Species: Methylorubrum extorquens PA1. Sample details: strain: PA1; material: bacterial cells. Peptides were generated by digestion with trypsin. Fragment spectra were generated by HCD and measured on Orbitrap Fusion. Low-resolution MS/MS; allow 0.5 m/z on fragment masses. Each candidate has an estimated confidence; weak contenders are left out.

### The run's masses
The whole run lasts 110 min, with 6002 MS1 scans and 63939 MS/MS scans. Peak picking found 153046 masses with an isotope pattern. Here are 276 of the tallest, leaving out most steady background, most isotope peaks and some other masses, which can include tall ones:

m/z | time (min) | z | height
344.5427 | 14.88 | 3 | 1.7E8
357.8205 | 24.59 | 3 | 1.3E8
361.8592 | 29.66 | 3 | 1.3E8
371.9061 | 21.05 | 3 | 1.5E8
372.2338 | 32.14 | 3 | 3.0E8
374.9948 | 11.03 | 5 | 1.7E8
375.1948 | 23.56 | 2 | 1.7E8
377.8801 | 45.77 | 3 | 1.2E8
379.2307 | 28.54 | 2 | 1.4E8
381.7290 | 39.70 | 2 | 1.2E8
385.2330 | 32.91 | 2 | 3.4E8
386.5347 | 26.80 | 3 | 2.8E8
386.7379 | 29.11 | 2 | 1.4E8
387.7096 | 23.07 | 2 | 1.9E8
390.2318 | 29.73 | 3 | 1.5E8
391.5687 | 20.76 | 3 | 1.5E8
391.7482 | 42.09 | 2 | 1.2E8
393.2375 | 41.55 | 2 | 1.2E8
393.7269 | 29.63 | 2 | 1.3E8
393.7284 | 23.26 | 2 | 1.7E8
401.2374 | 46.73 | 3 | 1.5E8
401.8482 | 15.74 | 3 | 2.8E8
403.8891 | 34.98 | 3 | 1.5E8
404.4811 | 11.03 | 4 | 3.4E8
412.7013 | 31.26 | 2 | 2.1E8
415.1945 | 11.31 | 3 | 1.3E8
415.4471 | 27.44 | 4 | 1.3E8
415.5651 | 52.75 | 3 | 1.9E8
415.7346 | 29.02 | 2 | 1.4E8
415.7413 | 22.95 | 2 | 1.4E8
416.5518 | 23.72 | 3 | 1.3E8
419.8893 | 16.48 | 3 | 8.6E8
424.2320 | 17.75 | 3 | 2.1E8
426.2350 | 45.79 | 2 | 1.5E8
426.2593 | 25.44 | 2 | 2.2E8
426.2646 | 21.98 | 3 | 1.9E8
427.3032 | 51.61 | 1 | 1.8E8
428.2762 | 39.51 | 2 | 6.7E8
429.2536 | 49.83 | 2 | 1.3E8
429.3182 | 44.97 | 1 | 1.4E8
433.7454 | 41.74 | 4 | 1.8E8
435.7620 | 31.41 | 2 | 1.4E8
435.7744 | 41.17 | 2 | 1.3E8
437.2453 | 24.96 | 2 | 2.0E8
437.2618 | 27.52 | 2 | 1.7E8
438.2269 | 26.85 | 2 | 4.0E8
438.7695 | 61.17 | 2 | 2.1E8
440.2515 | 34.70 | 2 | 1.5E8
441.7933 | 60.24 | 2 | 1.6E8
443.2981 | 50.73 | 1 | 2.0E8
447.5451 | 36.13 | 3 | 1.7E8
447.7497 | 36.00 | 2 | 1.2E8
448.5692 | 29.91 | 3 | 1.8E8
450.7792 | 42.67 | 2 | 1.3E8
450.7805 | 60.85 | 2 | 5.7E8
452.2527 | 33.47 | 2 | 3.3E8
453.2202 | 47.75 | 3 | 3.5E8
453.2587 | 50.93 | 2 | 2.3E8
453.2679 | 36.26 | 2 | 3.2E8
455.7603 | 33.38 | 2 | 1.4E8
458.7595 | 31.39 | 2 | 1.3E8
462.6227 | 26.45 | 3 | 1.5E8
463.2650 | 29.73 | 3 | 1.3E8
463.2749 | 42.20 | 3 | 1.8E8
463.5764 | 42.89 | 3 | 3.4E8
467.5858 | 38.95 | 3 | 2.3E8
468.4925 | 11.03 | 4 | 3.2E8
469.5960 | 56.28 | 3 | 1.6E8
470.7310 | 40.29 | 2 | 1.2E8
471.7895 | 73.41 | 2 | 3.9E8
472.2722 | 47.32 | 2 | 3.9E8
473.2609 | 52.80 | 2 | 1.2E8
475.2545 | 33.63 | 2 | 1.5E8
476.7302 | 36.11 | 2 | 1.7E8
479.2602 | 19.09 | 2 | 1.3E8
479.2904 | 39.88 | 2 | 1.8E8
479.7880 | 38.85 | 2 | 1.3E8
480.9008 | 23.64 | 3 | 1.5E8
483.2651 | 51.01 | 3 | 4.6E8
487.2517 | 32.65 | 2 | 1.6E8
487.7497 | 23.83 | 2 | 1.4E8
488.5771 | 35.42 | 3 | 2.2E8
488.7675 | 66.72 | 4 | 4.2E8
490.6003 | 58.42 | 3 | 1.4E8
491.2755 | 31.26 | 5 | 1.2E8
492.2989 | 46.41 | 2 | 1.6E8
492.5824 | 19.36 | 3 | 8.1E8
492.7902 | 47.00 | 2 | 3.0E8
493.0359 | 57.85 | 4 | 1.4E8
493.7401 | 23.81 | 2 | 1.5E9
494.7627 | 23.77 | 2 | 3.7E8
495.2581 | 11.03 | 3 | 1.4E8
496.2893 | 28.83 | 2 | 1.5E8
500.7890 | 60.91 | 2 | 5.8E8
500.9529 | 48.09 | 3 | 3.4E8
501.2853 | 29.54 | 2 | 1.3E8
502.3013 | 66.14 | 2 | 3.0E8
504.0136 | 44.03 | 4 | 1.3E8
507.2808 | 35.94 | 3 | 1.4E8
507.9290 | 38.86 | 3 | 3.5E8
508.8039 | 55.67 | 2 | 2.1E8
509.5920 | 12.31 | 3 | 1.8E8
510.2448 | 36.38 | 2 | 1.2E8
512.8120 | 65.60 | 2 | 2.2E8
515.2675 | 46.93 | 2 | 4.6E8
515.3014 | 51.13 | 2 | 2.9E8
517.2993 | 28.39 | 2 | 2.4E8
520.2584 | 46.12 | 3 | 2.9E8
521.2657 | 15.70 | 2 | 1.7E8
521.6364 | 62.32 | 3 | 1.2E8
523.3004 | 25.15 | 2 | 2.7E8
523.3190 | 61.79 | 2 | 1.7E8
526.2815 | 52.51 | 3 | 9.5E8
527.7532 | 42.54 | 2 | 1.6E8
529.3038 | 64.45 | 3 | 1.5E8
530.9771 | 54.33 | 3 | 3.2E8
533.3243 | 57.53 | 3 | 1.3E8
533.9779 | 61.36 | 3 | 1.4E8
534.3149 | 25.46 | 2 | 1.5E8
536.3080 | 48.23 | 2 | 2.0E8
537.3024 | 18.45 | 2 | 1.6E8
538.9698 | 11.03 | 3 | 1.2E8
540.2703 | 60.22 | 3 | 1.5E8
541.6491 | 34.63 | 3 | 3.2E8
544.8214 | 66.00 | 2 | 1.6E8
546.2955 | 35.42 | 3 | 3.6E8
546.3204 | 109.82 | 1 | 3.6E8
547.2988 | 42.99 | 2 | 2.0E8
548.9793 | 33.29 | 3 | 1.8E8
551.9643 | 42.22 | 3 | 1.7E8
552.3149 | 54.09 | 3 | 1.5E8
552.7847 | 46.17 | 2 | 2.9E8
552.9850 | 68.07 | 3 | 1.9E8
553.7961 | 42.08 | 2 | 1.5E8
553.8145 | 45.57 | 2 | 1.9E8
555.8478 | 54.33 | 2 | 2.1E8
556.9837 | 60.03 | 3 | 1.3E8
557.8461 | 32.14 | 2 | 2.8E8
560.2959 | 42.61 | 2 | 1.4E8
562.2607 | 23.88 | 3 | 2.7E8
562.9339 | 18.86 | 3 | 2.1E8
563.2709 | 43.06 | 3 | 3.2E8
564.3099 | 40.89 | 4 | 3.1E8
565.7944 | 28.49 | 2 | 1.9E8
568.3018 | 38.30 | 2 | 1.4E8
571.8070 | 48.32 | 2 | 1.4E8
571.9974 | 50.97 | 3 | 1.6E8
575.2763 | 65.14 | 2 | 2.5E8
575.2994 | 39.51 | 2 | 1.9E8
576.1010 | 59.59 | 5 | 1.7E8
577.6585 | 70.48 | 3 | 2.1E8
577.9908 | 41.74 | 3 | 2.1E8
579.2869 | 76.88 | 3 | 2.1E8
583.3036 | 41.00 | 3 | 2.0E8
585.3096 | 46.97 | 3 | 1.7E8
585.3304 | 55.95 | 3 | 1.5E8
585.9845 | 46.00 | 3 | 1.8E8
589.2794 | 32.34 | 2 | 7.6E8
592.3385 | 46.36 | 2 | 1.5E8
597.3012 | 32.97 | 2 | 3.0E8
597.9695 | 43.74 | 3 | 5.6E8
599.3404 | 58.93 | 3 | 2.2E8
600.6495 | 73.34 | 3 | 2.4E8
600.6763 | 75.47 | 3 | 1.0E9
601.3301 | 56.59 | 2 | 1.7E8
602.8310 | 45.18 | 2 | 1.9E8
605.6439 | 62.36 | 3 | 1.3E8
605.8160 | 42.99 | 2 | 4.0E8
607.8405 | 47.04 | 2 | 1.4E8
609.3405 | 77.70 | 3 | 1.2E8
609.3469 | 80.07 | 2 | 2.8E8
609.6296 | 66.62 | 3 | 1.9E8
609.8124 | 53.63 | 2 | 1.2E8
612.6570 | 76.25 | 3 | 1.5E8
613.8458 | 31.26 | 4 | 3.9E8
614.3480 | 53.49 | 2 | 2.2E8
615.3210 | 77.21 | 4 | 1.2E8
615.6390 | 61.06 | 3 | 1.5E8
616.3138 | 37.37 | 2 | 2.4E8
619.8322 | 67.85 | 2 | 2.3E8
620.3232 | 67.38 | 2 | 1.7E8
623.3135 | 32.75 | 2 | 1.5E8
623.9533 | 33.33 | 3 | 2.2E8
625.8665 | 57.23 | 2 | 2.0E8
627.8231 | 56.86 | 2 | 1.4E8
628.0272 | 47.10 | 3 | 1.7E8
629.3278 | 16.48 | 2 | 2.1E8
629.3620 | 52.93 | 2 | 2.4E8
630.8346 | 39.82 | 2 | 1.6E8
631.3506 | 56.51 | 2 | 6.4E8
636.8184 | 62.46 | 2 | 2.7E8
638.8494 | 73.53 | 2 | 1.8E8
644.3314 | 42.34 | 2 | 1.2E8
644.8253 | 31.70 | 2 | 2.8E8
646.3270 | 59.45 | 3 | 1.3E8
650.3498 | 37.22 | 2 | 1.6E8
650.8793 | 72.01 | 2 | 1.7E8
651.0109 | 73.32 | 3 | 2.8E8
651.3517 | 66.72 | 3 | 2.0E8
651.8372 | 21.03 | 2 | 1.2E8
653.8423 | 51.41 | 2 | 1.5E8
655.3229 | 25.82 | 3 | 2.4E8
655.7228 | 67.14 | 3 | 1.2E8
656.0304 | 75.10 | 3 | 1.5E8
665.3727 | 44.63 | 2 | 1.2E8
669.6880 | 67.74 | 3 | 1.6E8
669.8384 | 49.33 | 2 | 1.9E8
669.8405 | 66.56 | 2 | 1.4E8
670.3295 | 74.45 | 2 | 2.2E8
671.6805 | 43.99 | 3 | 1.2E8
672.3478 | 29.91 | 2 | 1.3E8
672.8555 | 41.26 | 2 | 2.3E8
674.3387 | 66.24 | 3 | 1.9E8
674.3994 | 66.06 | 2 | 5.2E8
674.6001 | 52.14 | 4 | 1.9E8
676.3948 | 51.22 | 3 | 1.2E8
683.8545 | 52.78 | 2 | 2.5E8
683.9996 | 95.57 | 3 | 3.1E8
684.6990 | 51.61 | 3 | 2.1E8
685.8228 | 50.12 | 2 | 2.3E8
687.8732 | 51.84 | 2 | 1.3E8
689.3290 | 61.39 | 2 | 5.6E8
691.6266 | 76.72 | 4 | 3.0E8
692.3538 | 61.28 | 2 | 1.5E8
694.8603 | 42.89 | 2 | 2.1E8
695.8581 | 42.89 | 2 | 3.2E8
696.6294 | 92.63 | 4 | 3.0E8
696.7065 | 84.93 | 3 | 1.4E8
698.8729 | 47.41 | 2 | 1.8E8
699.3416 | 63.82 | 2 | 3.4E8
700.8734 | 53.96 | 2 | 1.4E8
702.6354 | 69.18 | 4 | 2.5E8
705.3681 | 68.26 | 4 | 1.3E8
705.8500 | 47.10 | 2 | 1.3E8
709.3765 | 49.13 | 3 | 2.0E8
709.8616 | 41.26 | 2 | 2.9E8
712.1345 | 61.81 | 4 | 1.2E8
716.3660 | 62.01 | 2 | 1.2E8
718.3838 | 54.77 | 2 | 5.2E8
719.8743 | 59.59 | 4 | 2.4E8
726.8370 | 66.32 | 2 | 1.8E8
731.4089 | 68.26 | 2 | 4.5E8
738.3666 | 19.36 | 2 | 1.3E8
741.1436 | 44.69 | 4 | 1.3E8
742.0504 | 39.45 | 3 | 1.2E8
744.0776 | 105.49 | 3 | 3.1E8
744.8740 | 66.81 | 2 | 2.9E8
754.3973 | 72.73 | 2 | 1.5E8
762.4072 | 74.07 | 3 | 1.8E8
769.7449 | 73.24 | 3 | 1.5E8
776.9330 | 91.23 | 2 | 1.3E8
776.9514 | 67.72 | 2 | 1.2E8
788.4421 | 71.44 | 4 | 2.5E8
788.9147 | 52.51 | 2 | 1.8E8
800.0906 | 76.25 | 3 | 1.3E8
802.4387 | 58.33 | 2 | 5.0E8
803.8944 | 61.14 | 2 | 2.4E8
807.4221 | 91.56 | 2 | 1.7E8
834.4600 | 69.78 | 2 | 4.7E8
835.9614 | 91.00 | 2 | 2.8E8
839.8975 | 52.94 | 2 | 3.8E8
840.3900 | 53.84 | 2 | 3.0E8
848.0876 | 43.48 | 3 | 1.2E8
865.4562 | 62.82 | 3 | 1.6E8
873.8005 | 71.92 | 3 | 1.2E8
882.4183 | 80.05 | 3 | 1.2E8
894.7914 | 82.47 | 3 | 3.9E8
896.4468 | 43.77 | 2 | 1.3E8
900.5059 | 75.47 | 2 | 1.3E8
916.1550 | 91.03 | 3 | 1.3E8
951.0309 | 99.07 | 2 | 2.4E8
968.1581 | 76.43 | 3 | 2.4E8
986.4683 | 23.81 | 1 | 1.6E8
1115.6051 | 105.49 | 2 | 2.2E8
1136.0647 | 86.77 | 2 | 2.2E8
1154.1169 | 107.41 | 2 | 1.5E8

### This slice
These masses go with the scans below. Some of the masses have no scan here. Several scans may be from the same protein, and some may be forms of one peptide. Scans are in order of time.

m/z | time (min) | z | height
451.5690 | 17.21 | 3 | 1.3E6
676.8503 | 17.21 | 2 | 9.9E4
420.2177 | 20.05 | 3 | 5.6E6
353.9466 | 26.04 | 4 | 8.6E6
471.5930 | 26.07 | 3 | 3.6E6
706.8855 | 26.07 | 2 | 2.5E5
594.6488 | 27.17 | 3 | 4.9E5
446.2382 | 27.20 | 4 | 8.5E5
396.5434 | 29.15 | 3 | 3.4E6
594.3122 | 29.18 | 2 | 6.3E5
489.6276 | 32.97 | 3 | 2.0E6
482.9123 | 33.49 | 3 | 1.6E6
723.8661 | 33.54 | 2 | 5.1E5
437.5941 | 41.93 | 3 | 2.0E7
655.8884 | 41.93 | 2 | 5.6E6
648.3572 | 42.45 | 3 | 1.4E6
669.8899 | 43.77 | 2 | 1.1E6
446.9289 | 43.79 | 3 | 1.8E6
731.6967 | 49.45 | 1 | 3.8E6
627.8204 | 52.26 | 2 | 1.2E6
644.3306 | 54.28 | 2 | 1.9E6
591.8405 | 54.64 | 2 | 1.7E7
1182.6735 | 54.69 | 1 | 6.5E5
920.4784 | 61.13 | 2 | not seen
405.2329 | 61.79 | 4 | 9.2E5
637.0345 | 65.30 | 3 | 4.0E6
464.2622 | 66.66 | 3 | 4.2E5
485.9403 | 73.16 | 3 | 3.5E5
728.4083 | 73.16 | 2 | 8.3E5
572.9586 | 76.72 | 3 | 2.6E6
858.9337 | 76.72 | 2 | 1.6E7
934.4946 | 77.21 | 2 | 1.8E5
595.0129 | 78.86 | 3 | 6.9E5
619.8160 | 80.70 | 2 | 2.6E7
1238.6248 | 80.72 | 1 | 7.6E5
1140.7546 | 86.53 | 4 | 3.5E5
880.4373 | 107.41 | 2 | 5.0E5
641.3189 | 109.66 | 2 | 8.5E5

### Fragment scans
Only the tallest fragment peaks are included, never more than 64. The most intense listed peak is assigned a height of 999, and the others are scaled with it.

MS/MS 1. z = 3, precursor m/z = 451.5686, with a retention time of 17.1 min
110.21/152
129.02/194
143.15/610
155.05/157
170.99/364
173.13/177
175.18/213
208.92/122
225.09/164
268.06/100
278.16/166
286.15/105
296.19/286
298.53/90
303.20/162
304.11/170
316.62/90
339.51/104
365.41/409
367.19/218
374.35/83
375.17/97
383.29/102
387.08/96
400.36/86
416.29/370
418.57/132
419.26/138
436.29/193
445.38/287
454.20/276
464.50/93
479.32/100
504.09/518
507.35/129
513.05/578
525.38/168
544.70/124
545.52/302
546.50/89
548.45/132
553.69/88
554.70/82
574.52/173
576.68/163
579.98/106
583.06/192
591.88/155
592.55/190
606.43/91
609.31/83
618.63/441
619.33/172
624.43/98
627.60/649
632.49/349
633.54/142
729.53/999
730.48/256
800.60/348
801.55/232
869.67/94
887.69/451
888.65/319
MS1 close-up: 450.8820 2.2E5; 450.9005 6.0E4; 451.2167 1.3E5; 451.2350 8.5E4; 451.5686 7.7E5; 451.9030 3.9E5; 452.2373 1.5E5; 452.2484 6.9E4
Sequences that fit:
1. VASAHSAPSELQR, confident, 99%
Source protein: TerB family tellurite resistance protein (KEC54_01160, A0AAX3WI76, Methylorubrum extorquens)
Annotated peaks:
175.18: y1
303.20: y2
416.29: y3
208.92: y3²⁺
545.52: y4
632.49: y5
729.53: y6
365.41: y6²⁺
800.60: y7
887.69: y8
513.05: y9²⁺
548.45: y10²⁺
591.88: y11²⁺
627.60: y12²⁺
624.43: b7
143.15: a2
110.21: Imm-H
546.50: y4 13C
633.54: y5 13C
730.48: y6 13C
801.55: y7 13C
888.65: y8 13C

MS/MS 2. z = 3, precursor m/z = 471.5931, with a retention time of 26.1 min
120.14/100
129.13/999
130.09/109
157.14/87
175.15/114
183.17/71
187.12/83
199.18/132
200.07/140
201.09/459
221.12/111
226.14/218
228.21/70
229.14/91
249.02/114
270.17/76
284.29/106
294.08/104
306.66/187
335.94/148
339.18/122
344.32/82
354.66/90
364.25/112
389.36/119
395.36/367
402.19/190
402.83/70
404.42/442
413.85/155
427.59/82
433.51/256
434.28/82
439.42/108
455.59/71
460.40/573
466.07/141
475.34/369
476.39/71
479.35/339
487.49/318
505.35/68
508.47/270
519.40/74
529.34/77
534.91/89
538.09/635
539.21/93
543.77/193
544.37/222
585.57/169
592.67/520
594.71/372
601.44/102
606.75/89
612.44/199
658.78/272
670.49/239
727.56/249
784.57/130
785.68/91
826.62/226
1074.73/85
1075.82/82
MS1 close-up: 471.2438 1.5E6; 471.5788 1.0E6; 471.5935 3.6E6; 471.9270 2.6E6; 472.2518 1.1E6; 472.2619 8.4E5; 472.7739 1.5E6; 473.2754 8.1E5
Sequences that fit:
1. PKITFVDHAGTAR, confident, 99%
Source protein: Ferredoxin (BK022_17250, A0A1S1P332, Methylorubrum extorquens)
Annotated peaks:
175.15: y1
404.42: y4
475.34: y5
612.44: y6
306.66: y6²⁺
727.56: y7
364.25: y7²⁺
826.62: y8
487.49: y9²⁺
1074.73: y10
538.09: y10²⁺
594.71: y11²⁺
658.78: y12²⁺
226.14: b2
339.18: b3
221.12: b4²⁺
505.35: b9²⁺
228.21: y2-H2O
413.85: y8²⁺ or b12³⁺
466.07: prec-H2O³⁺
120.14: Imm-F
476.39: y5 13C

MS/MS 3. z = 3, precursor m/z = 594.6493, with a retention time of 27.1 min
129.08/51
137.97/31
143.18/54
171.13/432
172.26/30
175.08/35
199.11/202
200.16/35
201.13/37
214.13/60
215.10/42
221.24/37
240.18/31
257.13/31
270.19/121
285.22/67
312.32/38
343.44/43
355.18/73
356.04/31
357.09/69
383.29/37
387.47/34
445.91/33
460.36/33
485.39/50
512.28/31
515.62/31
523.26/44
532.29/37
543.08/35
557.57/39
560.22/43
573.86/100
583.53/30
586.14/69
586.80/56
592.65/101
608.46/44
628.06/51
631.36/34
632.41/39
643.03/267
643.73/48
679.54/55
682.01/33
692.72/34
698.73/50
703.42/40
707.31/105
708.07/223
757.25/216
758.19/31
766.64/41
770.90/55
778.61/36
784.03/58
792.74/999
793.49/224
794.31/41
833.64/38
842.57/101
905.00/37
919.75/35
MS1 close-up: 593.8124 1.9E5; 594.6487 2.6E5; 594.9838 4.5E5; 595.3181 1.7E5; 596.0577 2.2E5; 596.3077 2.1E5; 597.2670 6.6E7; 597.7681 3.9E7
Sequences that fit:
1. VVAVETTYPHEPQRR, confident, 98%
Source protein: Small ribosomal subunit protein bS1 (TK0001_5407, A0A2N9AXD9, Methylorubrum extorquens)
Annotated peaks:
175.08: y1
460.36: y7²⁺
592.65: y9²⁺
643.03: y10²⁺
707.31: y11²⁺
757.25: y12²⁺
792.74: y13²⁺
199.11: b2
270.19: b3
171.13: a2

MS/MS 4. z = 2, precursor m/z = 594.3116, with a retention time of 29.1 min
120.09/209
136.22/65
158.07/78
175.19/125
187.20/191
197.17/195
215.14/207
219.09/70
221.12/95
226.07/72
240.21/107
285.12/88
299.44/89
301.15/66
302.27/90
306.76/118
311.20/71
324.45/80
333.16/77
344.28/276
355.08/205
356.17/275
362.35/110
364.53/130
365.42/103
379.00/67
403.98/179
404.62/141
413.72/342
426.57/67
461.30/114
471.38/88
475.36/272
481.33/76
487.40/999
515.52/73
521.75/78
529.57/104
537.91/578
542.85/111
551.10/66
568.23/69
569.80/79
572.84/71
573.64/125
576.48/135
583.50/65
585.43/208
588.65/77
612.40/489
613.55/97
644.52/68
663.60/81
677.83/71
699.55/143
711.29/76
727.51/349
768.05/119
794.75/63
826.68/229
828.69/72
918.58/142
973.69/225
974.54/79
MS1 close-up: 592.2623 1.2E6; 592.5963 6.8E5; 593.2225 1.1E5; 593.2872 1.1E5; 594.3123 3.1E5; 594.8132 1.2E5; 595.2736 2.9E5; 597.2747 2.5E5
Compared with scan 2, the neutral mass is about 225.15 Da lighter. The peaks in common include that scan's y5, y6, y6²⁺, y7, y7²⁺, y8, y9²⁺ and y10²⁺.
Sequences that fit:
1. ITFVDHAGTAR, confident, 99%
Source protein: Ferredoxin (BK022_17250, A0A1S1P332, Methylorubrum extorquens)
Annotated peaks:
175.19: y1
475.36: y5
612.40: y6
306.76: y6²⁺
727.51: y7
364.53: y7²⁺
826.68: y8
413.72: y8²⁺
973.69: y9
487.40: y9²⁺
537.91: y10²⁺
215.14: b2
362.35: b3
461.30: b4
576.48: b5
158.07: y1-NH3
197.17: b2-H2O
344.28: b3-H2O
187.20: a2
585.43: prec-H2O²⁺
120.09: Imm-F
613.55: y6 13C
974.54: y9 13C

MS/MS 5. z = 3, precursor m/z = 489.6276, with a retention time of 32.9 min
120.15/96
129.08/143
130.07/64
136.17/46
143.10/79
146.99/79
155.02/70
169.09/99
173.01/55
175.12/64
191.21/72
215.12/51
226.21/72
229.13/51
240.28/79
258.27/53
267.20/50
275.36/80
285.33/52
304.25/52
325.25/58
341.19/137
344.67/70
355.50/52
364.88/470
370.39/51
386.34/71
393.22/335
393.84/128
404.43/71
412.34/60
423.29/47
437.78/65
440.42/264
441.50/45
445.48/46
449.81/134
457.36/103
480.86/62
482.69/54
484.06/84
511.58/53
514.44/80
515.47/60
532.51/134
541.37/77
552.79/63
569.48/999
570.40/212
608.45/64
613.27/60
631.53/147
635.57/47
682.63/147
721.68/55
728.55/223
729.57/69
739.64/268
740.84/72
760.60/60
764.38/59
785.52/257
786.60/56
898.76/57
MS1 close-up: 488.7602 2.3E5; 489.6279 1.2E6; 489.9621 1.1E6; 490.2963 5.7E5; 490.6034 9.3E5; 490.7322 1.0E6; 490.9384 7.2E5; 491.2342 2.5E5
Sequences that fit:
1. RLAVELGPVQEKK, confident, 99%
Source protein: Tat pathway signal protein (TK0001_4377, A0A2N9AUH6, Methylorubrum extorquens)
Annotated peaks:
275.36: y2
404.43: y3
631.53: y5
728.55: y6
364.88: y6²⁺
785.52: y7
393.22: y7²⁺
898.76: y8
449.81: y8²⁺
341.19: b3
440.42: b4
569.48: b5
682.63: b6
739.64: b7
386.34: y3-H2O
129.08: y1-H2O or a1
514.44: y9²⁺ or y4-H2O
532.51: y4 or b10²⁺
484.06: prec-H2O³⁺
441.50: b4 13C
570.40: b5 13C
729.57: y6 13C
786.60: y7 13C

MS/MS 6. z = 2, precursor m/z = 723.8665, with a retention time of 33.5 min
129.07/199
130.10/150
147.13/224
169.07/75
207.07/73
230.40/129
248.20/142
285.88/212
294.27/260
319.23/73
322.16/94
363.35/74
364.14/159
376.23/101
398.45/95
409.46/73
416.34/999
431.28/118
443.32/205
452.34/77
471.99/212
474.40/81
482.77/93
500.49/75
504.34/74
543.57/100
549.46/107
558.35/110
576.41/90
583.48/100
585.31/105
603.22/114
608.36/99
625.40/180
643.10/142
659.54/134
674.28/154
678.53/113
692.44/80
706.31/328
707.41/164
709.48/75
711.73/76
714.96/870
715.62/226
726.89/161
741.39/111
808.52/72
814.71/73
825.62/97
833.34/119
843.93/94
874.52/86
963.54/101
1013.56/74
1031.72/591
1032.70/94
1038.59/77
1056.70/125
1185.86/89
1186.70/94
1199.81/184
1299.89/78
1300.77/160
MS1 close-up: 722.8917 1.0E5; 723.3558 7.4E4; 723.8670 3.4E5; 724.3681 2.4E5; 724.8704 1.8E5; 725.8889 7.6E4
Sequences that fit:
1. ETC[Carbamidomethyl]LERIEPATK, confident, 99%
Source protein: Tat pathway signal protein (TK0001_4377, A0A2N9AUH6, Methylorubrum extorquens)
Annotated peaks:
147.13: y1
248.20: y2
319.23: y3
416.34: y4
814.71: y7
1056.70: y9
659.54: y11²⁺
504.34: b4
1031.72: b8
1300.77: b11
129.07: y1-H2O
1038.59: y9-H2O
1299.89: y11-H2O
1013.56: b8-H2O
363.35: a3
1199.81: b10 or y10-NH3
714.96: prec-H2O²⁺
1032.70: b8 13C

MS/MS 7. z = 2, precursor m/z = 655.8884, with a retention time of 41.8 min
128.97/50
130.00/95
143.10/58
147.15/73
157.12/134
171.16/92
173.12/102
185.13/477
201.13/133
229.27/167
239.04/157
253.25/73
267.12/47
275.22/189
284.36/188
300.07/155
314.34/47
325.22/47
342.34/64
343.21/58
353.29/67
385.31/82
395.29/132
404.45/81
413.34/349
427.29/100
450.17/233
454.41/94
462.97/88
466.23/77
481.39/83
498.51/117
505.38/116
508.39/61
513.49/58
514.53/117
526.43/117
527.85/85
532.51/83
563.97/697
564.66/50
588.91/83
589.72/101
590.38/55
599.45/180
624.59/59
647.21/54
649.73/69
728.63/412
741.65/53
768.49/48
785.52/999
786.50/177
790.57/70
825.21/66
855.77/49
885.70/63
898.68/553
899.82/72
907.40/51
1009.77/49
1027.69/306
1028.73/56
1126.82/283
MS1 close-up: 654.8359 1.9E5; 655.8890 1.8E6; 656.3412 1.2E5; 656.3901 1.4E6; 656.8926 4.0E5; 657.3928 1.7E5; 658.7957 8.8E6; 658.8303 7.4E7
Against scan 5, the neutral mass is about 156.10 Da lighter. Shared peaks include that scan's y2, y3, y6, y7, y8 and y8²⁺. Moved by the same mass: that scan's b3 to 185.13 (b2 here), b4 to 284.36 (b3 here), b5 to 413.34 (b4 here), b6 to 526.43 (b5 here).
Sequences that fit:
1. LAVELGPVQEKK, confident, 99%
Source protein: Tat pathway signal protein (TK0001_4377, A0A2N9AUH6, Methylorubrum extorquens)
Annotated peaks:
147.15: y1
275.22: y2
404.45: y3
532.51: y4
728.63: y6
785.52: y7
898.68: y8
450.17: y8²⁺
1027.69: y9
1126.82: y10
563.97: y10²⁺
599.45: y11²⁺
185.13: b2
284.36: b3
413.34: b4
526.43: b5
768.49: y7-NH3
1009.77: y9-H2O
395.29: b4-H2O
508.39: b5-H2O
157.12: a2
385.31: a4
498.51: a5
514.53: y9²⁺ or y4-H2O
647.21: prec-H2O²⁺
786.50: y7 13C
899.82: y8 13C
1028.73: y9 13C

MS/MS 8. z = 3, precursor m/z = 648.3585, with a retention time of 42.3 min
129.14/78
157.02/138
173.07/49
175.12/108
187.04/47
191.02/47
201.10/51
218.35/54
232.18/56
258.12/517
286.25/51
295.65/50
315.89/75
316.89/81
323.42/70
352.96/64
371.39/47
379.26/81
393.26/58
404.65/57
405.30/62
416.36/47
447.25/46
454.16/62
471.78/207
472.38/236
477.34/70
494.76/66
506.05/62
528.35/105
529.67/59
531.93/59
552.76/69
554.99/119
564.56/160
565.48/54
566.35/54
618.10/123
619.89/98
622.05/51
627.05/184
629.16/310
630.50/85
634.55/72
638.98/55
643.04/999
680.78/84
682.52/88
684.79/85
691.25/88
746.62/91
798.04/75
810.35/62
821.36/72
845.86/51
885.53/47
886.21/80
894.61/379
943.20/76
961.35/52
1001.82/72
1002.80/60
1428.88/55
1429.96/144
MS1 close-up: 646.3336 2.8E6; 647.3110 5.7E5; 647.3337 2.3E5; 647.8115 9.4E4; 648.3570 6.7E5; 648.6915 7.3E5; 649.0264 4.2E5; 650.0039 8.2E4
Sequences that fit:
1. RPAPAAPPQDGALADALRR, confident, 99%
Source protein: Small ribosomal subunit protein bS1 (TK0001_5407, A0A2N9AXD9, Methylorubrum extorquens)
Annotated peaks:
175.12: y1
258.12: y4²⁺
630.50: y5
315.89: y5²⁺
471.78: y9²⁺
564.56: b6
622.05: b13²⁺
1428.88: b15
157.02: y1-H2O
405.30: b4-NH3
798.04: b17-H2O²⁺
129.14: a1

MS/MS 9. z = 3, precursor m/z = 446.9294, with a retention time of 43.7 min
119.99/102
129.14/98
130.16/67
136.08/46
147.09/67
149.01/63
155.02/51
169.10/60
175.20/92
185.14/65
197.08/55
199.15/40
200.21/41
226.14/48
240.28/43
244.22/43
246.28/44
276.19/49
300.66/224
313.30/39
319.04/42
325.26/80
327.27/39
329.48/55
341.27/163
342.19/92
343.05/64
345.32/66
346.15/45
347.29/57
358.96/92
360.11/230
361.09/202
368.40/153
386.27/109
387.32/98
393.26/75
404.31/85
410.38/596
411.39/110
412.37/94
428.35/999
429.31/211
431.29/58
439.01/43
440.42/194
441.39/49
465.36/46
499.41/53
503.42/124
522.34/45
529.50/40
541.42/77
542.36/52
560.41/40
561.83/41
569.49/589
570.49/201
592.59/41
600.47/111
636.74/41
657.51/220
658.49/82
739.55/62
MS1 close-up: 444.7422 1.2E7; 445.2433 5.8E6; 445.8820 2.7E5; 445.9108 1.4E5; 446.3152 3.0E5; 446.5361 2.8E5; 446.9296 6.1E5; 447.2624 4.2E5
Relative to scan 5, this peptide measures about 128.09 Da lighter. Shared peaks include that scan's b3, b4, b5 and b7. Shifted by that mass, divided by the ion's charge: scan 5's y3 to 276.19 (y2 here), y5 to 503.42 (y4 here), y6 to 600.47 (y5 here), y7 to 657.51 (y6 here), y7²⁺ to 329.48 (y6²⁺ here).
Sequences that fit:
1. RLAVELGPVQEK, confident, 99%
Source protein: Tat pathway signal protein (TK0001_4377, A0A2N9AUH6, Methylorubrum extorquens)
Annotated peaks:
276.19: y2
404.31: y3
503.42: y4
600.47: y5
657.51: y6
329.48: y6²⁺
341.27: b3
440.42: b4
569.49: b5
739.55: b7
313.30: a3
129.14: a1 or y1-H2O
441.39: b4 13C
570.49: b5 13C
658.49: y6 13C

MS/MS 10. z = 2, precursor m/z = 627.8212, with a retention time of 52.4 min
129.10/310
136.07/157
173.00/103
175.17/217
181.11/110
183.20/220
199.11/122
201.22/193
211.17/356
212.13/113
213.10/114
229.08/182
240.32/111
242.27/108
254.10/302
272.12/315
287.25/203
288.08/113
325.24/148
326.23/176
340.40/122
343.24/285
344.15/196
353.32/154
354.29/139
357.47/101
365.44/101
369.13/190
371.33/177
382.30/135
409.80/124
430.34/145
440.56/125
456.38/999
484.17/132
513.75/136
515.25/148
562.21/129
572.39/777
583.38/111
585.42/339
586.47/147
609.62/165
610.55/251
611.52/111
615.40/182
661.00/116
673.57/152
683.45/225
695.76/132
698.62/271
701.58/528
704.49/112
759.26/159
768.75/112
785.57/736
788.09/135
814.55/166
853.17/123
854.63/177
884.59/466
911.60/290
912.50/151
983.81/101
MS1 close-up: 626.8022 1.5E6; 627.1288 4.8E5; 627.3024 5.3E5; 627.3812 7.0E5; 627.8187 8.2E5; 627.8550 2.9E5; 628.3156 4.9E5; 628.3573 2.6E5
Sequences that fit:
1. LDDPLEGATAPR, confident, 99%
Source protein: Small ribosomal subunit protein bS1 (TK0001_5407, A0A2N9AXD9, Methylorubrum extorquens)
Annotated peaks:
175.17: y1
272.12: y2
343.24: y3
515.25: y5
572.39: y6
701.58: y7
814.55: y8
911.60: y9
456.38: y9²⁺
229.08: b2
683.45: b6
254.10: y2-H2O
325.24: y3-H2O
211.17: b2-H2O
201.22: a2
326.23: b3-H2O or y3-NH3

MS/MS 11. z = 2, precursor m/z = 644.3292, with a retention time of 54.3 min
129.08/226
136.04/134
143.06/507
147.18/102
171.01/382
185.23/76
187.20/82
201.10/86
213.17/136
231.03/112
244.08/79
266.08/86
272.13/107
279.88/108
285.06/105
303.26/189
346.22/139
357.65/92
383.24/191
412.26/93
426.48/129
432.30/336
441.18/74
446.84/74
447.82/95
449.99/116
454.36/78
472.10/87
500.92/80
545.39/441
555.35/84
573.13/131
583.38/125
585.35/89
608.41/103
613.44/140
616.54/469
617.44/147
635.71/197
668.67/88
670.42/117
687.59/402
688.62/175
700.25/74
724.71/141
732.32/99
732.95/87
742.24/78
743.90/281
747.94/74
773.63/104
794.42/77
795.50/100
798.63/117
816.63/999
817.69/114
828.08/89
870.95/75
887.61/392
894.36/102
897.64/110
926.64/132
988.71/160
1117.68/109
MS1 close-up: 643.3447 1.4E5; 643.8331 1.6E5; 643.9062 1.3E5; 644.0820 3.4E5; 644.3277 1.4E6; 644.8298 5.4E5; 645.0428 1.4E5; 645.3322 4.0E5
Sequences that fit:
1. GIETAEAALEGAR, confident, 99%
Source protein: Small ribosomal subunit protein bS1 (TK0001_5407, A0A2N9AXD9, Methylorubrum extorquens)
Annotated peaks:
303.26: y3
432.30: y4
545.39: y5
616.54: y6
687.59: y7
816.63: y8
887.61: y9
988.71: y10
1117.68: y11
171.01: b2
670.42: y7-NH3
798.63: y8-H2O
383.24: b4-H2O
454.36: b5-H2O
583.38: b6-H2O
143.06: a2
272.13: a3
635.71: prec-H2O²⁺
617.44: y6 13C
688.62: y7 13C
817.69: y8 13C

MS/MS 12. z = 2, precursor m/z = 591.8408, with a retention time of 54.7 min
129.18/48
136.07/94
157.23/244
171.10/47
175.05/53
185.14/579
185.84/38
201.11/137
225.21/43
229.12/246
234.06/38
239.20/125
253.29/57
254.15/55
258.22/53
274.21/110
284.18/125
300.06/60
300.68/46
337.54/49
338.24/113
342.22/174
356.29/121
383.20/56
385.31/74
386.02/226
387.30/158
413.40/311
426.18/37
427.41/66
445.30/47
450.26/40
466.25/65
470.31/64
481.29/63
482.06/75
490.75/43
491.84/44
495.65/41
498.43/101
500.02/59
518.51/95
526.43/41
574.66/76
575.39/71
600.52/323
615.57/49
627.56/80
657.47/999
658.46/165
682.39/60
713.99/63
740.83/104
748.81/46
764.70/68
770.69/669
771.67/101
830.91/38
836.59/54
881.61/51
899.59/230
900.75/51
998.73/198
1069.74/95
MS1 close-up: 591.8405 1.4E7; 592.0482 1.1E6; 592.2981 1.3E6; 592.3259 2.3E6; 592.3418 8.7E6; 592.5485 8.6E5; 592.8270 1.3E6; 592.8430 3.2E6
Compared with scan 7, the neutral mass is about 128.10 Da lighter. Recurring here: that scan's b2, b3, b4 and b5. Moved by the same mass, divided by the ion's charge: scan 7's y6 to 600.52 (y5 here), y7 to 657.47 (y6 here), y8 to 770.69 (y7 here), y8²⁺ to 386.02 (y7²⁺ here), y9 to 899.59 (y8 here).
Sequences that fit:
1. LAVELGPVQEK, confident, 99%
Source protein: Tat pathway signal protein (TK0001_4377, A0A2N9AUH6, Methylorubrum extorquens)
Annotated peaks:
600.52: y5
657.47: y6
770.69: y7
386.02: y7²⁺
899.59: y8
998.73: y9
500.02: y9²⁺
1069.74: y10
185.14: b2
284.18: b3
413.40: b4
526.43: b5
129.18: y1-H2O
258.22: y2-H2O
387.30: y3-NH3
881.61: y8-H2O
157.23: a2
385.31: a4
498.43: a5
658.46: y6 13C
771.67: y7 13C
900.75: y8 13C

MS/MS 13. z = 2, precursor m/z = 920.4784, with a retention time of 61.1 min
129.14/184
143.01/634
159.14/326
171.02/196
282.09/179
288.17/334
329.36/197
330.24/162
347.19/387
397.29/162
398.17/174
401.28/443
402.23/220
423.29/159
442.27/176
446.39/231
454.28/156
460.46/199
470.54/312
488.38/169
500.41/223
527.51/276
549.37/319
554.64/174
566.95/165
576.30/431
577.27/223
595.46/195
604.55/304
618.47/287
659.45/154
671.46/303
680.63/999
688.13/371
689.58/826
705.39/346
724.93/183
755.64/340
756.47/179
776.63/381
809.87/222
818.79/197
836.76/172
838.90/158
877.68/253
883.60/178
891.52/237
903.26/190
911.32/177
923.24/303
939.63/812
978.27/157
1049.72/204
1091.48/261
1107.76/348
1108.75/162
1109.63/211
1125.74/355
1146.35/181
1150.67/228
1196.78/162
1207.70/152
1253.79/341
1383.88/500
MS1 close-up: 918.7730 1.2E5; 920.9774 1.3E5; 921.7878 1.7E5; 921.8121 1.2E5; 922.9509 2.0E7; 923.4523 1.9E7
Sequences that fit:
1. VTVSEAGASVYSASAIATR, confident, 99%
Source protein: Small ribosomal subunit protein bS1 (TK0001_5407, A0A2N9AXD9, Methylorubrum extorquens)
Annotated peaks:
347.19: y3
460.46: y4
618.47: y6
689.58: y7
776.63: y8
939.63: y9
470.54: y9²⁺
1125.74: y11
1196.78: y12
1253.79: y13
329.36: y3-H2O
671.46: y7-H2O
883.60: b10-H2O
488.38: a5

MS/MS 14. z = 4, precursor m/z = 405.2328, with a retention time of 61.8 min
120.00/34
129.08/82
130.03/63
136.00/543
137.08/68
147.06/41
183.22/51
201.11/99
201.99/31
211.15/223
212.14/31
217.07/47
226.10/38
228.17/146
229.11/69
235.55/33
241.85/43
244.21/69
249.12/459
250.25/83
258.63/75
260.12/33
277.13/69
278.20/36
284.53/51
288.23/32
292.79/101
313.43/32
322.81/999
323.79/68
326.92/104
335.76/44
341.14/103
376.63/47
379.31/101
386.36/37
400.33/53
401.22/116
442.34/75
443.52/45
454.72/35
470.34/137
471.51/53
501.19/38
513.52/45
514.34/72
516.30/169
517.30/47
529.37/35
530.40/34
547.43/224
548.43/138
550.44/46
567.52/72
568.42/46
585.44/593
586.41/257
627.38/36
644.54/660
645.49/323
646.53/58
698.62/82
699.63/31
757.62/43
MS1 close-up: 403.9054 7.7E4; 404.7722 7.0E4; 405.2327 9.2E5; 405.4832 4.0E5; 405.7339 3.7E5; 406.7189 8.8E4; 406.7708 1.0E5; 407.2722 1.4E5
Sequences that fit:
1. ARLEDIYLPFRPK, confident, 99%
Source protein: Small ribosomal subunit protein bS1 (TK0001_5407, A0A2N9AXD9, Methylorubrum extorquens)
Annotated peaks:
147.06: y1
244.21: y2
400.33: y3
201.11: y3²⁺
547.43: y4
644.54: y5
322.81: y5²⁺
757.62: y6
379.31: y6²⁺
228.17: b2
470.34: b4
585.44: b5
698.62: b6
129.08: y1-H2O
211.15: b2-NH3
136.00: Imm-Y
471.51: b4 13C
586.41: b5 13C
645.49: y5 13C
699.63: b6 13C

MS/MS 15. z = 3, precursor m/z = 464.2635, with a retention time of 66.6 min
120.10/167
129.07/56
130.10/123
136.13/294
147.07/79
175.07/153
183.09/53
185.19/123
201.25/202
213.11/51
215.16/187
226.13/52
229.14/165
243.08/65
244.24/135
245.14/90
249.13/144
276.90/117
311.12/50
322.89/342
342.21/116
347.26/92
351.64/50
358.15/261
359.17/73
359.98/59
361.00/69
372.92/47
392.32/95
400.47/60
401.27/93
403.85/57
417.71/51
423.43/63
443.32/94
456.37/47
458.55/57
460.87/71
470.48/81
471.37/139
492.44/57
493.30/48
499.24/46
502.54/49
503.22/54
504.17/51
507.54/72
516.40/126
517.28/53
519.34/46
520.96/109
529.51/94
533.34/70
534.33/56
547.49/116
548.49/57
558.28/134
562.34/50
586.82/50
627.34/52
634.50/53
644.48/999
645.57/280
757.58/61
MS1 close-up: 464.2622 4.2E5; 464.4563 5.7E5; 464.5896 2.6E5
Relative to scan 14, this peptide measures about 227.13 Da lighter. The peaks in common include that scan's y1, y2, y3, y4, y5, y5²⁺ and y6. Shifted by that mass: that scan's b4 to 243.08 (b2 here), b5 to 358.15 (b3 here), b6 to 471.37 (b4 here).
Sequences that fit:
1. LEDIYLPFRPK, confident, 99%
Source protein: Small ribosomal subunit protein bS1 (TK0001_5407, A0A2N9AXD9, Methylorubrum extorquens)
Annotated peaks:
147.07: y1
244.24: y2
400.47: y3
547.49: y4
644.48: y5
322.89: y5²⁺
757.58: y6
460.87: y7²⁺
243.08: b2
358.15: b3
471.37: b4
634.50: b5
130.10: y1-NH3
215.16: a2
443.32: a4
120.10: Imm-F
136.13: Imm-Y
359.17: b3 13C
548.49: y4 13C
645.57: y5 13C

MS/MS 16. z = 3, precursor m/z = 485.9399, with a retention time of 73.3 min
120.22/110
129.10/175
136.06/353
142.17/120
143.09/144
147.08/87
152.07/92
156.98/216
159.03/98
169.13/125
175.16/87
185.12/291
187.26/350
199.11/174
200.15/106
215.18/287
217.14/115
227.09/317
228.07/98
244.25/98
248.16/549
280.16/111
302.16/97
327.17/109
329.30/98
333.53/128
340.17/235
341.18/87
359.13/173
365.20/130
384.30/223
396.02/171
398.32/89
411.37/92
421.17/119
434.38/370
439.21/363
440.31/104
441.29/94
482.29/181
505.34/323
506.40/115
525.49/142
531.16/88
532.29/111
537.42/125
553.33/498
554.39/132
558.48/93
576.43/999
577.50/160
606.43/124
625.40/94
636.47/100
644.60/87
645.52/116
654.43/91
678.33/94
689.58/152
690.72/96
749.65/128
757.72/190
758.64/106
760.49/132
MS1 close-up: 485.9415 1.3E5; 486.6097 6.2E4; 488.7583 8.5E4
Sequences that fit:
1. LTPELAAAIAAADTK, confident, 99%
Source protein: Small ribosomal subunit protein bS1 (TK0001_5407, A0A2N9AXD9, Methylorubrum extorquens)
Annotated peaks:
147.08: y1
248.16: y2
434.38: y4
505.34: y5
576.43: y6
689.58: y7
760.49: y8
215.18: b2
625.40: b6
384.30: b8²⁺
187.26: a2
506.40: y5 13C
577.50: y6 13C

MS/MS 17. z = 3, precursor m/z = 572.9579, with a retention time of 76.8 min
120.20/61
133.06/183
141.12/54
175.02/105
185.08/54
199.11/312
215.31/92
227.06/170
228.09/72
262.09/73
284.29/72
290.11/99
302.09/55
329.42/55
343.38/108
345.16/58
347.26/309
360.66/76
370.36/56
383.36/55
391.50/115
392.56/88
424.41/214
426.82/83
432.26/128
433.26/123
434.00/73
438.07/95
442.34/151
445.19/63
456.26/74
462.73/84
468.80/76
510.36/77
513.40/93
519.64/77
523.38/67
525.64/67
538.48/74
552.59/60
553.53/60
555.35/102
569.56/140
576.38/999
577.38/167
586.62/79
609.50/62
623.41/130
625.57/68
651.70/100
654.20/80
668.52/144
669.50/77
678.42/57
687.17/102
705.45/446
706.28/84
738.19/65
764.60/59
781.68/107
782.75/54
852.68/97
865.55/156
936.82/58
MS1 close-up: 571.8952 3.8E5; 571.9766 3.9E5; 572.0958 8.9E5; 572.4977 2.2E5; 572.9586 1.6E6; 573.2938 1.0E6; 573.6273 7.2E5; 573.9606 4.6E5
Sequences that fit:
1. LLLNDVLAC[Carbamidomethyl]EGGDATR, confident, 99%
Source protein: Tat pathway signal protein (TK0001_4377, A0A2N9AUH6, Methylorubrum extorquens)
Annotated peaks:
347.26: y3
576.38: y6
705.45: y7
865.55: y8
468.80: y9²⁺
525.64: y10²⁺
569.56: b5
668.52: b6
781.68: b7
391.50: b7²⁺
852.68: b8
426.82: b8²⁺
424.41: y8-H2O²⁺
623.41: y12-H2O²⁺
764.60: b7-NH3
199.11: a2
577.38: y6 13C
669.50: b6 13C
706.28: y7 13C
782.75: b7 13C

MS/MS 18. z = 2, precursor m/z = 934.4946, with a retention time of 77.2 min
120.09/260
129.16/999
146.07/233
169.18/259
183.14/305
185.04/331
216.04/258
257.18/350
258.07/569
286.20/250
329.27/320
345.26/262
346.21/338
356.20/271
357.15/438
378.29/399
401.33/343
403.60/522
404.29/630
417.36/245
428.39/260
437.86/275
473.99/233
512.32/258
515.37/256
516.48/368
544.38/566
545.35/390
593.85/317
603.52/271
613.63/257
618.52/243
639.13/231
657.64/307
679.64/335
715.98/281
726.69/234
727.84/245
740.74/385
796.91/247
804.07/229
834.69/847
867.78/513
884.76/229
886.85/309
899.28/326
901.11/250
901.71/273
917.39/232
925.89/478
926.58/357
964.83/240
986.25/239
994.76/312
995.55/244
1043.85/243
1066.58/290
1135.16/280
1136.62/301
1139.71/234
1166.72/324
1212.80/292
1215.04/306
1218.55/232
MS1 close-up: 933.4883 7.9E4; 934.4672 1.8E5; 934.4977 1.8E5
Sequences that fit:
1. SLKVDLFAFDTEGVAQK, probable, 90%
Source protein: Tat pathway signal protein (TK0001_4377, A0A2N9AUH6, Methylorubrum extorquens)
Annotated peaks:
346.21: y3
994.76: y9
1212.80: y11
834.69: y15²⁺
329.27: b3
428.39: b4
437.86: b8²⁺
1136.62: b10
129.16: y1-H2O
257.18: y2-H2O
183.14: b2-H2O
515.37: a5
925.89: prec-H2O²⁺
120.09: Imm-F

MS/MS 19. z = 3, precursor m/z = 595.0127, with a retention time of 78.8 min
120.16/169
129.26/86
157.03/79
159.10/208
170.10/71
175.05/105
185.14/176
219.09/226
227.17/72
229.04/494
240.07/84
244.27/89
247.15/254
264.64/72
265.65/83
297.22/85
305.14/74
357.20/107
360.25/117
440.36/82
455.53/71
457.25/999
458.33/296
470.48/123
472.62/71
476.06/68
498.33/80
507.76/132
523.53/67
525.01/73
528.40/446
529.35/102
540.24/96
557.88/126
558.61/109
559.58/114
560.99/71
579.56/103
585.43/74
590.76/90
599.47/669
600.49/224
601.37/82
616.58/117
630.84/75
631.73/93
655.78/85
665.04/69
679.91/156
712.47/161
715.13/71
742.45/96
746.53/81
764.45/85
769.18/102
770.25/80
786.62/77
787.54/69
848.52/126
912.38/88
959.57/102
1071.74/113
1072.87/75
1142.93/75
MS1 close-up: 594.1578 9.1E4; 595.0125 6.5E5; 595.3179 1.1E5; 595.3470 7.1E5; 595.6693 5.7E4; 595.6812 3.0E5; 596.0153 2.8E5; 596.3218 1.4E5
Sequences that fit:
1. VFAGNLKDLLLAAPAGGR, probable, 90%
Source protein: Small ribosomal subunit protein bS1 (TK0001_5407, A0A2N9AXD9, Methylorubrum extorquens)
Annotated peaks:
175.05: y1
360.25: y4
457.25: y5
528.40: y6
264.64: y6²⁺
599.47: y7
769.18: y16²⁺
247.15: b2
1071.74: b10
157.03: y1-H2O
440.36: y5-NH3
585.43: b6-NH3
219.09: a2
229.04: y5²⁺ or b2-H2O
357.20: b4-H2O or y8²⁺
712.47: y8 or b14²⁺
120.16: Imm-F
458.33: y5 13C
529.35: y6 13C
600.49: y7 13C
1072.87: b10 13C

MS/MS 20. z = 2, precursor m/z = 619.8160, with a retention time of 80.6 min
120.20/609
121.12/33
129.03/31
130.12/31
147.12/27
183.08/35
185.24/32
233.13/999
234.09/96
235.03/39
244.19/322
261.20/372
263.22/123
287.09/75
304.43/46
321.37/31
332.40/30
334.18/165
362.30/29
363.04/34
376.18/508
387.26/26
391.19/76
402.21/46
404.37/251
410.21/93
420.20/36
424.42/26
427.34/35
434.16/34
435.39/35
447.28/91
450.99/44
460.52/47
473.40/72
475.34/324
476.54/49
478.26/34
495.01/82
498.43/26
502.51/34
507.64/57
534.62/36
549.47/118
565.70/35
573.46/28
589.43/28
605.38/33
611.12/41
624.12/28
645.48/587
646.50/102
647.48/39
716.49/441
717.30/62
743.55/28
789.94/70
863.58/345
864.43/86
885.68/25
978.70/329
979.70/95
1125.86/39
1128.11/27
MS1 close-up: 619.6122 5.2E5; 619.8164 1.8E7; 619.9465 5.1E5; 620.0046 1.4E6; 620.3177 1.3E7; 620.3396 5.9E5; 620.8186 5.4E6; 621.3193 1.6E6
Sequences that fit:
1. LFDFAGLAC[Carbamidomethyl]PK, confident, 99%
Source protein: Tat pathway signal protein (TK0001_4377, A0A2N9AUH6, Methylorubrum extorquens)
Annotated peaks:
147.12: y1
244.19: y2
404.37: y3
475.34: y4
645.48: y6
716.49: y7
863.58: y8
978.70: y9
261.20: b2
376.18: b3
130.12: y1-NH3
387.26: y3-NH3
233.13: a2
120.20: Imm-F
476.54: y4 13C
646.50: y6 13C
717.30: y7 13C
864.43: y8 13C
979.70: y9 13C

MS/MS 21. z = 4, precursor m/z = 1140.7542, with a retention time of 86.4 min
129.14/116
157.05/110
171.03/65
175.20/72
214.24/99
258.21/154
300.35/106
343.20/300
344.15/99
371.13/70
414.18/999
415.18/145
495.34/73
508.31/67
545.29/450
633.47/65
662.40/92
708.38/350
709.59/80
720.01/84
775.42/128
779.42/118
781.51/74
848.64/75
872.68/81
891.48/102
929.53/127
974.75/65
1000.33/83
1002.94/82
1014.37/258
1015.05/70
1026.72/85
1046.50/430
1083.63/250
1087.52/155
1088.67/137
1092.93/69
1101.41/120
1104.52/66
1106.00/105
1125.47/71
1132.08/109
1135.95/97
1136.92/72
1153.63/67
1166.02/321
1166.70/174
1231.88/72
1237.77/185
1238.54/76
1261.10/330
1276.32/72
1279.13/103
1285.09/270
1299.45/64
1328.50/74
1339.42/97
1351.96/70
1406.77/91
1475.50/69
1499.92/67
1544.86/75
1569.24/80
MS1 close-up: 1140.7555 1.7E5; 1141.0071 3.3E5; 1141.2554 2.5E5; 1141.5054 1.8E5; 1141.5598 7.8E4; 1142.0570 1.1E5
Sequences that fit: none found

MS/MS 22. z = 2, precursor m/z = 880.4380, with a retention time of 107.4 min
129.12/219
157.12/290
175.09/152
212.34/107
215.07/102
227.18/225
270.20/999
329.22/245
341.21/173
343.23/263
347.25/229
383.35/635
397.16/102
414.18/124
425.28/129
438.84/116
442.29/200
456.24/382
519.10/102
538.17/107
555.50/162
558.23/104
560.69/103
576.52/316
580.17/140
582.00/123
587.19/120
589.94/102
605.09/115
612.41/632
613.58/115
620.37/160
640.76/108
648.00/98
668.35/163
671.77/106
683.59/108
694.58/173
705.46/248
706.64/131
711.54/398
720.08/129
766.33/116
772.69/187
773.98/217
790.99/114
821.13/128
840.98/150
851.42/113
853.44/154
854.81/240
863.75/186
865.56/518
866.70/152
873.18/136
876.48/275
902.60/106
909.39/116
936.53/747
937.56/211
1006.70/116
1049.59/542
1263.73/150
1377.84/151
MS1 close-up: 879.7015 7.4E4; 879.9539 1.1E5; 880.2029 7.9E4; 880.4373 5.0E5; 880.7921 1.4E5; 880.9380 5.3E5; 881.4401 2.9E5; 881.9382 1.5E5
Against scan 17, the neutral mass is about 43.01 Da heavier. Recurring here: scan 17's y3, y6, y7 and y8. Moved by the same mass: scan 17's b5 to 612.41, b6 to 711.54.
Sequences that fit:
1. [Carbamyl]-LLLNDVLAC[Carbamidomethyl]EGGDATR, probable, 90%
Source protein: Tat pathway signal protein (TK0001_4377, A0A2N9AUH6, Methylorubrum extorquens)
Annotated peaks:
175.09: y1
347.25: y3
576.52: y6
705.46: y7
865.56: y8
936.53: y9
1049.59: y10
1263.73: y12
1377.84: y13
157.12: b1
270.20: b2
383.35: b3
612.41: b5
711.54: b6
694.58: b6-NH3
129.12: a1
683.59: a6
613.58: b5 13C
706.64: y7 13C
866.70: y8 13C
937.56: y9 13C

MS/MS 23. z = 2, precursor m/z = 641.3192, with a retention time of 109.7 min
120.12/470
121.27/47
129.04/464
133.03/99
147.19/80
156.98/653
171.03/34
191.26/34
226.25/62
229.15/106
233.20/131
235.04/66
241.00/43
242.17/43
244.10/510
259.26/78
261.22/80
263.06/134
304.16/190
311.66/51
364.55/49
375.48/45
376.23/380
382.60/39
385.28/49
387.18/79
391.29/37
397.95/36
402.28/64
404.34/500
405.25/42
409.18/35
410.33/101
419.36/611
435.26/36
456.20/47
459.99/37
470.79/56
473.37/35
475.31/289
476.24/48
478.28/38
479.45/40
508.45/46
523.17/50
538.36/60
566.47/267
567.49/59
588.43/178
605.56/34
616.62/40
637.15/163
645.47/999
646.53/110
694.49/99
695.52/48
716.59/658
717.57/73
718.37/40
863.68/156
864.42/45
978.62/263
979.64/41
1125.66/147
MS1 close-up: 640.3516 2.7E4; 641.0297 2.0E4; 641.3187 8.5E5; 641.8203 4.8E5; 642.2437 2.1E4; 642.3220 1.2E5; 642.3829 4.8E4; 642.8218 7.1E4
Against scan 20, this peptide measures about 43.01 Da heavier. The peaks in common include scan 20's y1, y2, y3, y4, y6, y7, y8 and y9. Moved by the same mass: scan 20's b2 to 304.16, b3 to 419.36.
Sequences that fit:
1. [Carbamyl]-LFDFAGLAC[Carbamidomethyl]PK, probable, 90%
Source protein: Tat pathway signal protein (TK0001_4377, A0A2N9AUH6, Methylorubrum extorquens)
Annotated peaks:
147.19: y1
244.10: y2
404.34: y3
475.31: y4
588.43: y5
645.47: y6
716.59: y7
863.68: y8
978.62: y9
1125.66: y10
304.16: b2
419.36: b3
566.47: b4
694.49: b6
226.25: y2-H2O
402.28: b3-NH3
391.29: a3
538.36: a4
120.12: Imm-F
405.25: y3 13C
476.24: y4 13C
567.49: b4 13C
646.53: y6 13C
695.52: b6 13C
717.57: y7 13C
979.64: y9 13C

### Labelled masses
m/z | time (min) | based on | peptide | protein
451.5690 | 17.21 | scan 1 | VASAHSAPSELQR | TerB family tellurite resistance protein (A0AAX3WI76)
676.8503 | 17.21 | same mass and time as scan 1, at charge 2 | VASAHSAPSELQR | TerB family tellurite resistance protein (A0AAX3WI76)
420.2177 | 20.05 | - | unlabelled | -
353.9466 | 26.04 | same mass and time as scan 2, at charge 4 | PKITFVDHAGTAR | Ferredoxin (A0A1S1P332)
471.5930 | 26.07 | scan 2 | PKITFVDHAGTAR | Ferredoxin (A0A1S1P332)
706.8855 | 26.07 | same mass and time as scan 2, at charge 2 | PKITFVDHAGTAR | Ferredoxin (A0A1S1P332)
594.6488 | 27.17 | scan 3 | VVAVETTYPHEPQRR | Small ribosomal subunit protein bS1 (A0A2N9AXD9)
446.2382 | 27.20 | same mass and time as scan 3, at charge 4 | VVAVETTYPHEPQRR | Small ribosomal subunit protein bS1 (A0A2N9AXD9)
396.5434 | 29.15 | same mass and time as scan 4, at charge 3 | ITFVDHAGTAR | Ferredoxin (A0A1S1P332)
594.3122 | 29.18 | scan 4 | ITFVDHAGTAR | Ferredoxin (A0A1S1P332)
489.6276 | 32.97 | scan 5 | RLAVELGPVQEKK | Tat pathway signal protein (A0A2N9AUH6)
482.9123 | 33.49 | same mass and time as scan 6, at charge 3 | ETC[Carbamidomethyl]LERIEPATK | Tat pathway signal protein (A0A2N9AUH6)
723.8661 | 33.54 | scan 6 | ETC[Carbamidomethyl]LERIEPATK | Tat pathway signal protein (A0A2N9AUH6)
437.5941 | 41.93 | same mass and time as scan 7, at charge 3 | LAVELGPVQEKK | Tat pathway signal protein (A0A2N9AUH6)
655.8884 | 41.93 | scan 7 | LAVELGPVQEKK | Tat pathway signal protein (A0A2N9AUH6)
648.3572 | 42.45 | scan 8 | RPAPAAPPQDGALADALRR | Small ribosomal subunit protein bS1 (A0A2N9AXD9)
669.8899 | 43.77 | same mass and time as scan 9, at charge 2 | RLAVELGPVQEK | Tat pathway signal protein (A0A2N9AUH6)
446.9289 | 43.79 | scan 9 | RLAVELGPVQEK | Tat pathway signal protein (A0A2N9AUH6)
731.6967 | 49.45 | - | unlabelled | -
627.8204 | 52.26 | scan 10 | LDDPLEGATAPR | Small ribosomal subunit protein bS1 (A0A2N9AXD9)
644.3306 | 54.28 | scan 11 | GIETAEAALEGAR | Small ribosomal subunit protein bS1 (A0A2N9AXD9)
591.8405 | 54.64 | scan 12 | LAVELGPVQEK | Tat pathway signal protein (A0A2N9AUH6)
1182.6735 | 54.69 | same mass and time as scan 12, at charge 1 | LAVELGPVQEK | Tat pathway signal protein (A0A2N9AUH6)
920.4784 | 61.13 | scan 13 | VTVSEAGASVYSASAIATR | Small ribosomal subunit protein bS1 (A0A2N9AXD9)
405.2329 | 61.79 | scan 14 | ARLEDIYLPFRPK | Small ribosomal subunit protein bS1 (A0A2N9AXD9)
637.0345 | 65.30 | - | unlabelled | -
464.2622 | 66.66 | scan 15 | LEDIYLPFRPK | Small ribosomal subunit protein bS1 (A0A2N9AXD9)
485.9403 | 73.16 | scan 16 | LTPELAAAIAAADTK | Small ribosomal subunit protein bS1 (A0A2N9AXD9)
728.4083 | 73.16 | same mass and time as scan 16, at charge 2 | LTPELAAAIAAADTK | Small ribosomal subunit protein bS1 (A0A2N9AXD9)
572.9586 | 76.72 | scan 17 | LLLNDVLAC[Carbamidomethyl]EGGDATR | Tat pathway signal protein (A0A2N9AUH6)
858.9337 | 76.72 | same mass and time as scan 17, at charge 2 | LLLNDVLAC[Carbamidomethyl]EGGDATR | Tat pathway signal protein (A0A2N9AUH6)
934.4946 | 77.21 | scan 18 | SLKVDLFAFDTEGVAQK | Tat pathway signal protein (A0A2N9AUH6)
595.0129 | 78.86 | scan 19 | VFAGNLKDLLLAAPAGGR | Small ribosomal subunit protein bS1 (A0A2N9AXD9)
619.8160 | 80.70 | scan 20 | LFDFAGLAC[Carbamidomethyl]PK | Tat pathway signal protein (A0A2N9AUH6)
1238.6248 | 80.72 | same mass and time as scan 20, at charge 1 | LFDFAGLAC[Carbamidomethyl]PK | Tat pathway signal protein (A0A2N9AUH6)
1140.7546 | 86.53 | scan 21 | unlabelled | -
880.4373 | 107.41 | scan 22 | [Carbamyl]-LLLNDVLAC[Carbamidomethyl]EGGDATR | Tat pathway signal protein (A0A2N9AUH6)
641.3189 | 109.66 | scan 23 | [Carbamyl]-LFDFAGLAC[Carbamidomethyl]PK | Tat pathway signal protein (A0A2N9AUH6)

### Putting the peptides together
- Scans 2 and 4: 2 peptides of Ferredoxin (BK022_17250, A0A1S1P332, Methylorubrum extorquens). These scans cover residues 2-14 of its 106 residues.
- Scans 3, 8, 10, 11, 13, 14, 15, 16 and 19: 9 peptides of Small ribosomal subunit protein bS1 (TK0001_5407, A0A2N9AXD9, Methylorubrum extorquens). These scans cover residues 81-108, 149-161, 308-325, 349-363, 413-431, 721-732 and 744-762 of its 771 residues.
- Scans 5, 6, 7, 9, 12, 17, 18, 20, 22 and 23: 8 peptides of Tat pathway signal protein (TK0001_4377, A0A2N9AUH6, Methylorubrum extorquens). These scans cover residues 78-107, 112-122 and 126-153 of its 160 residues.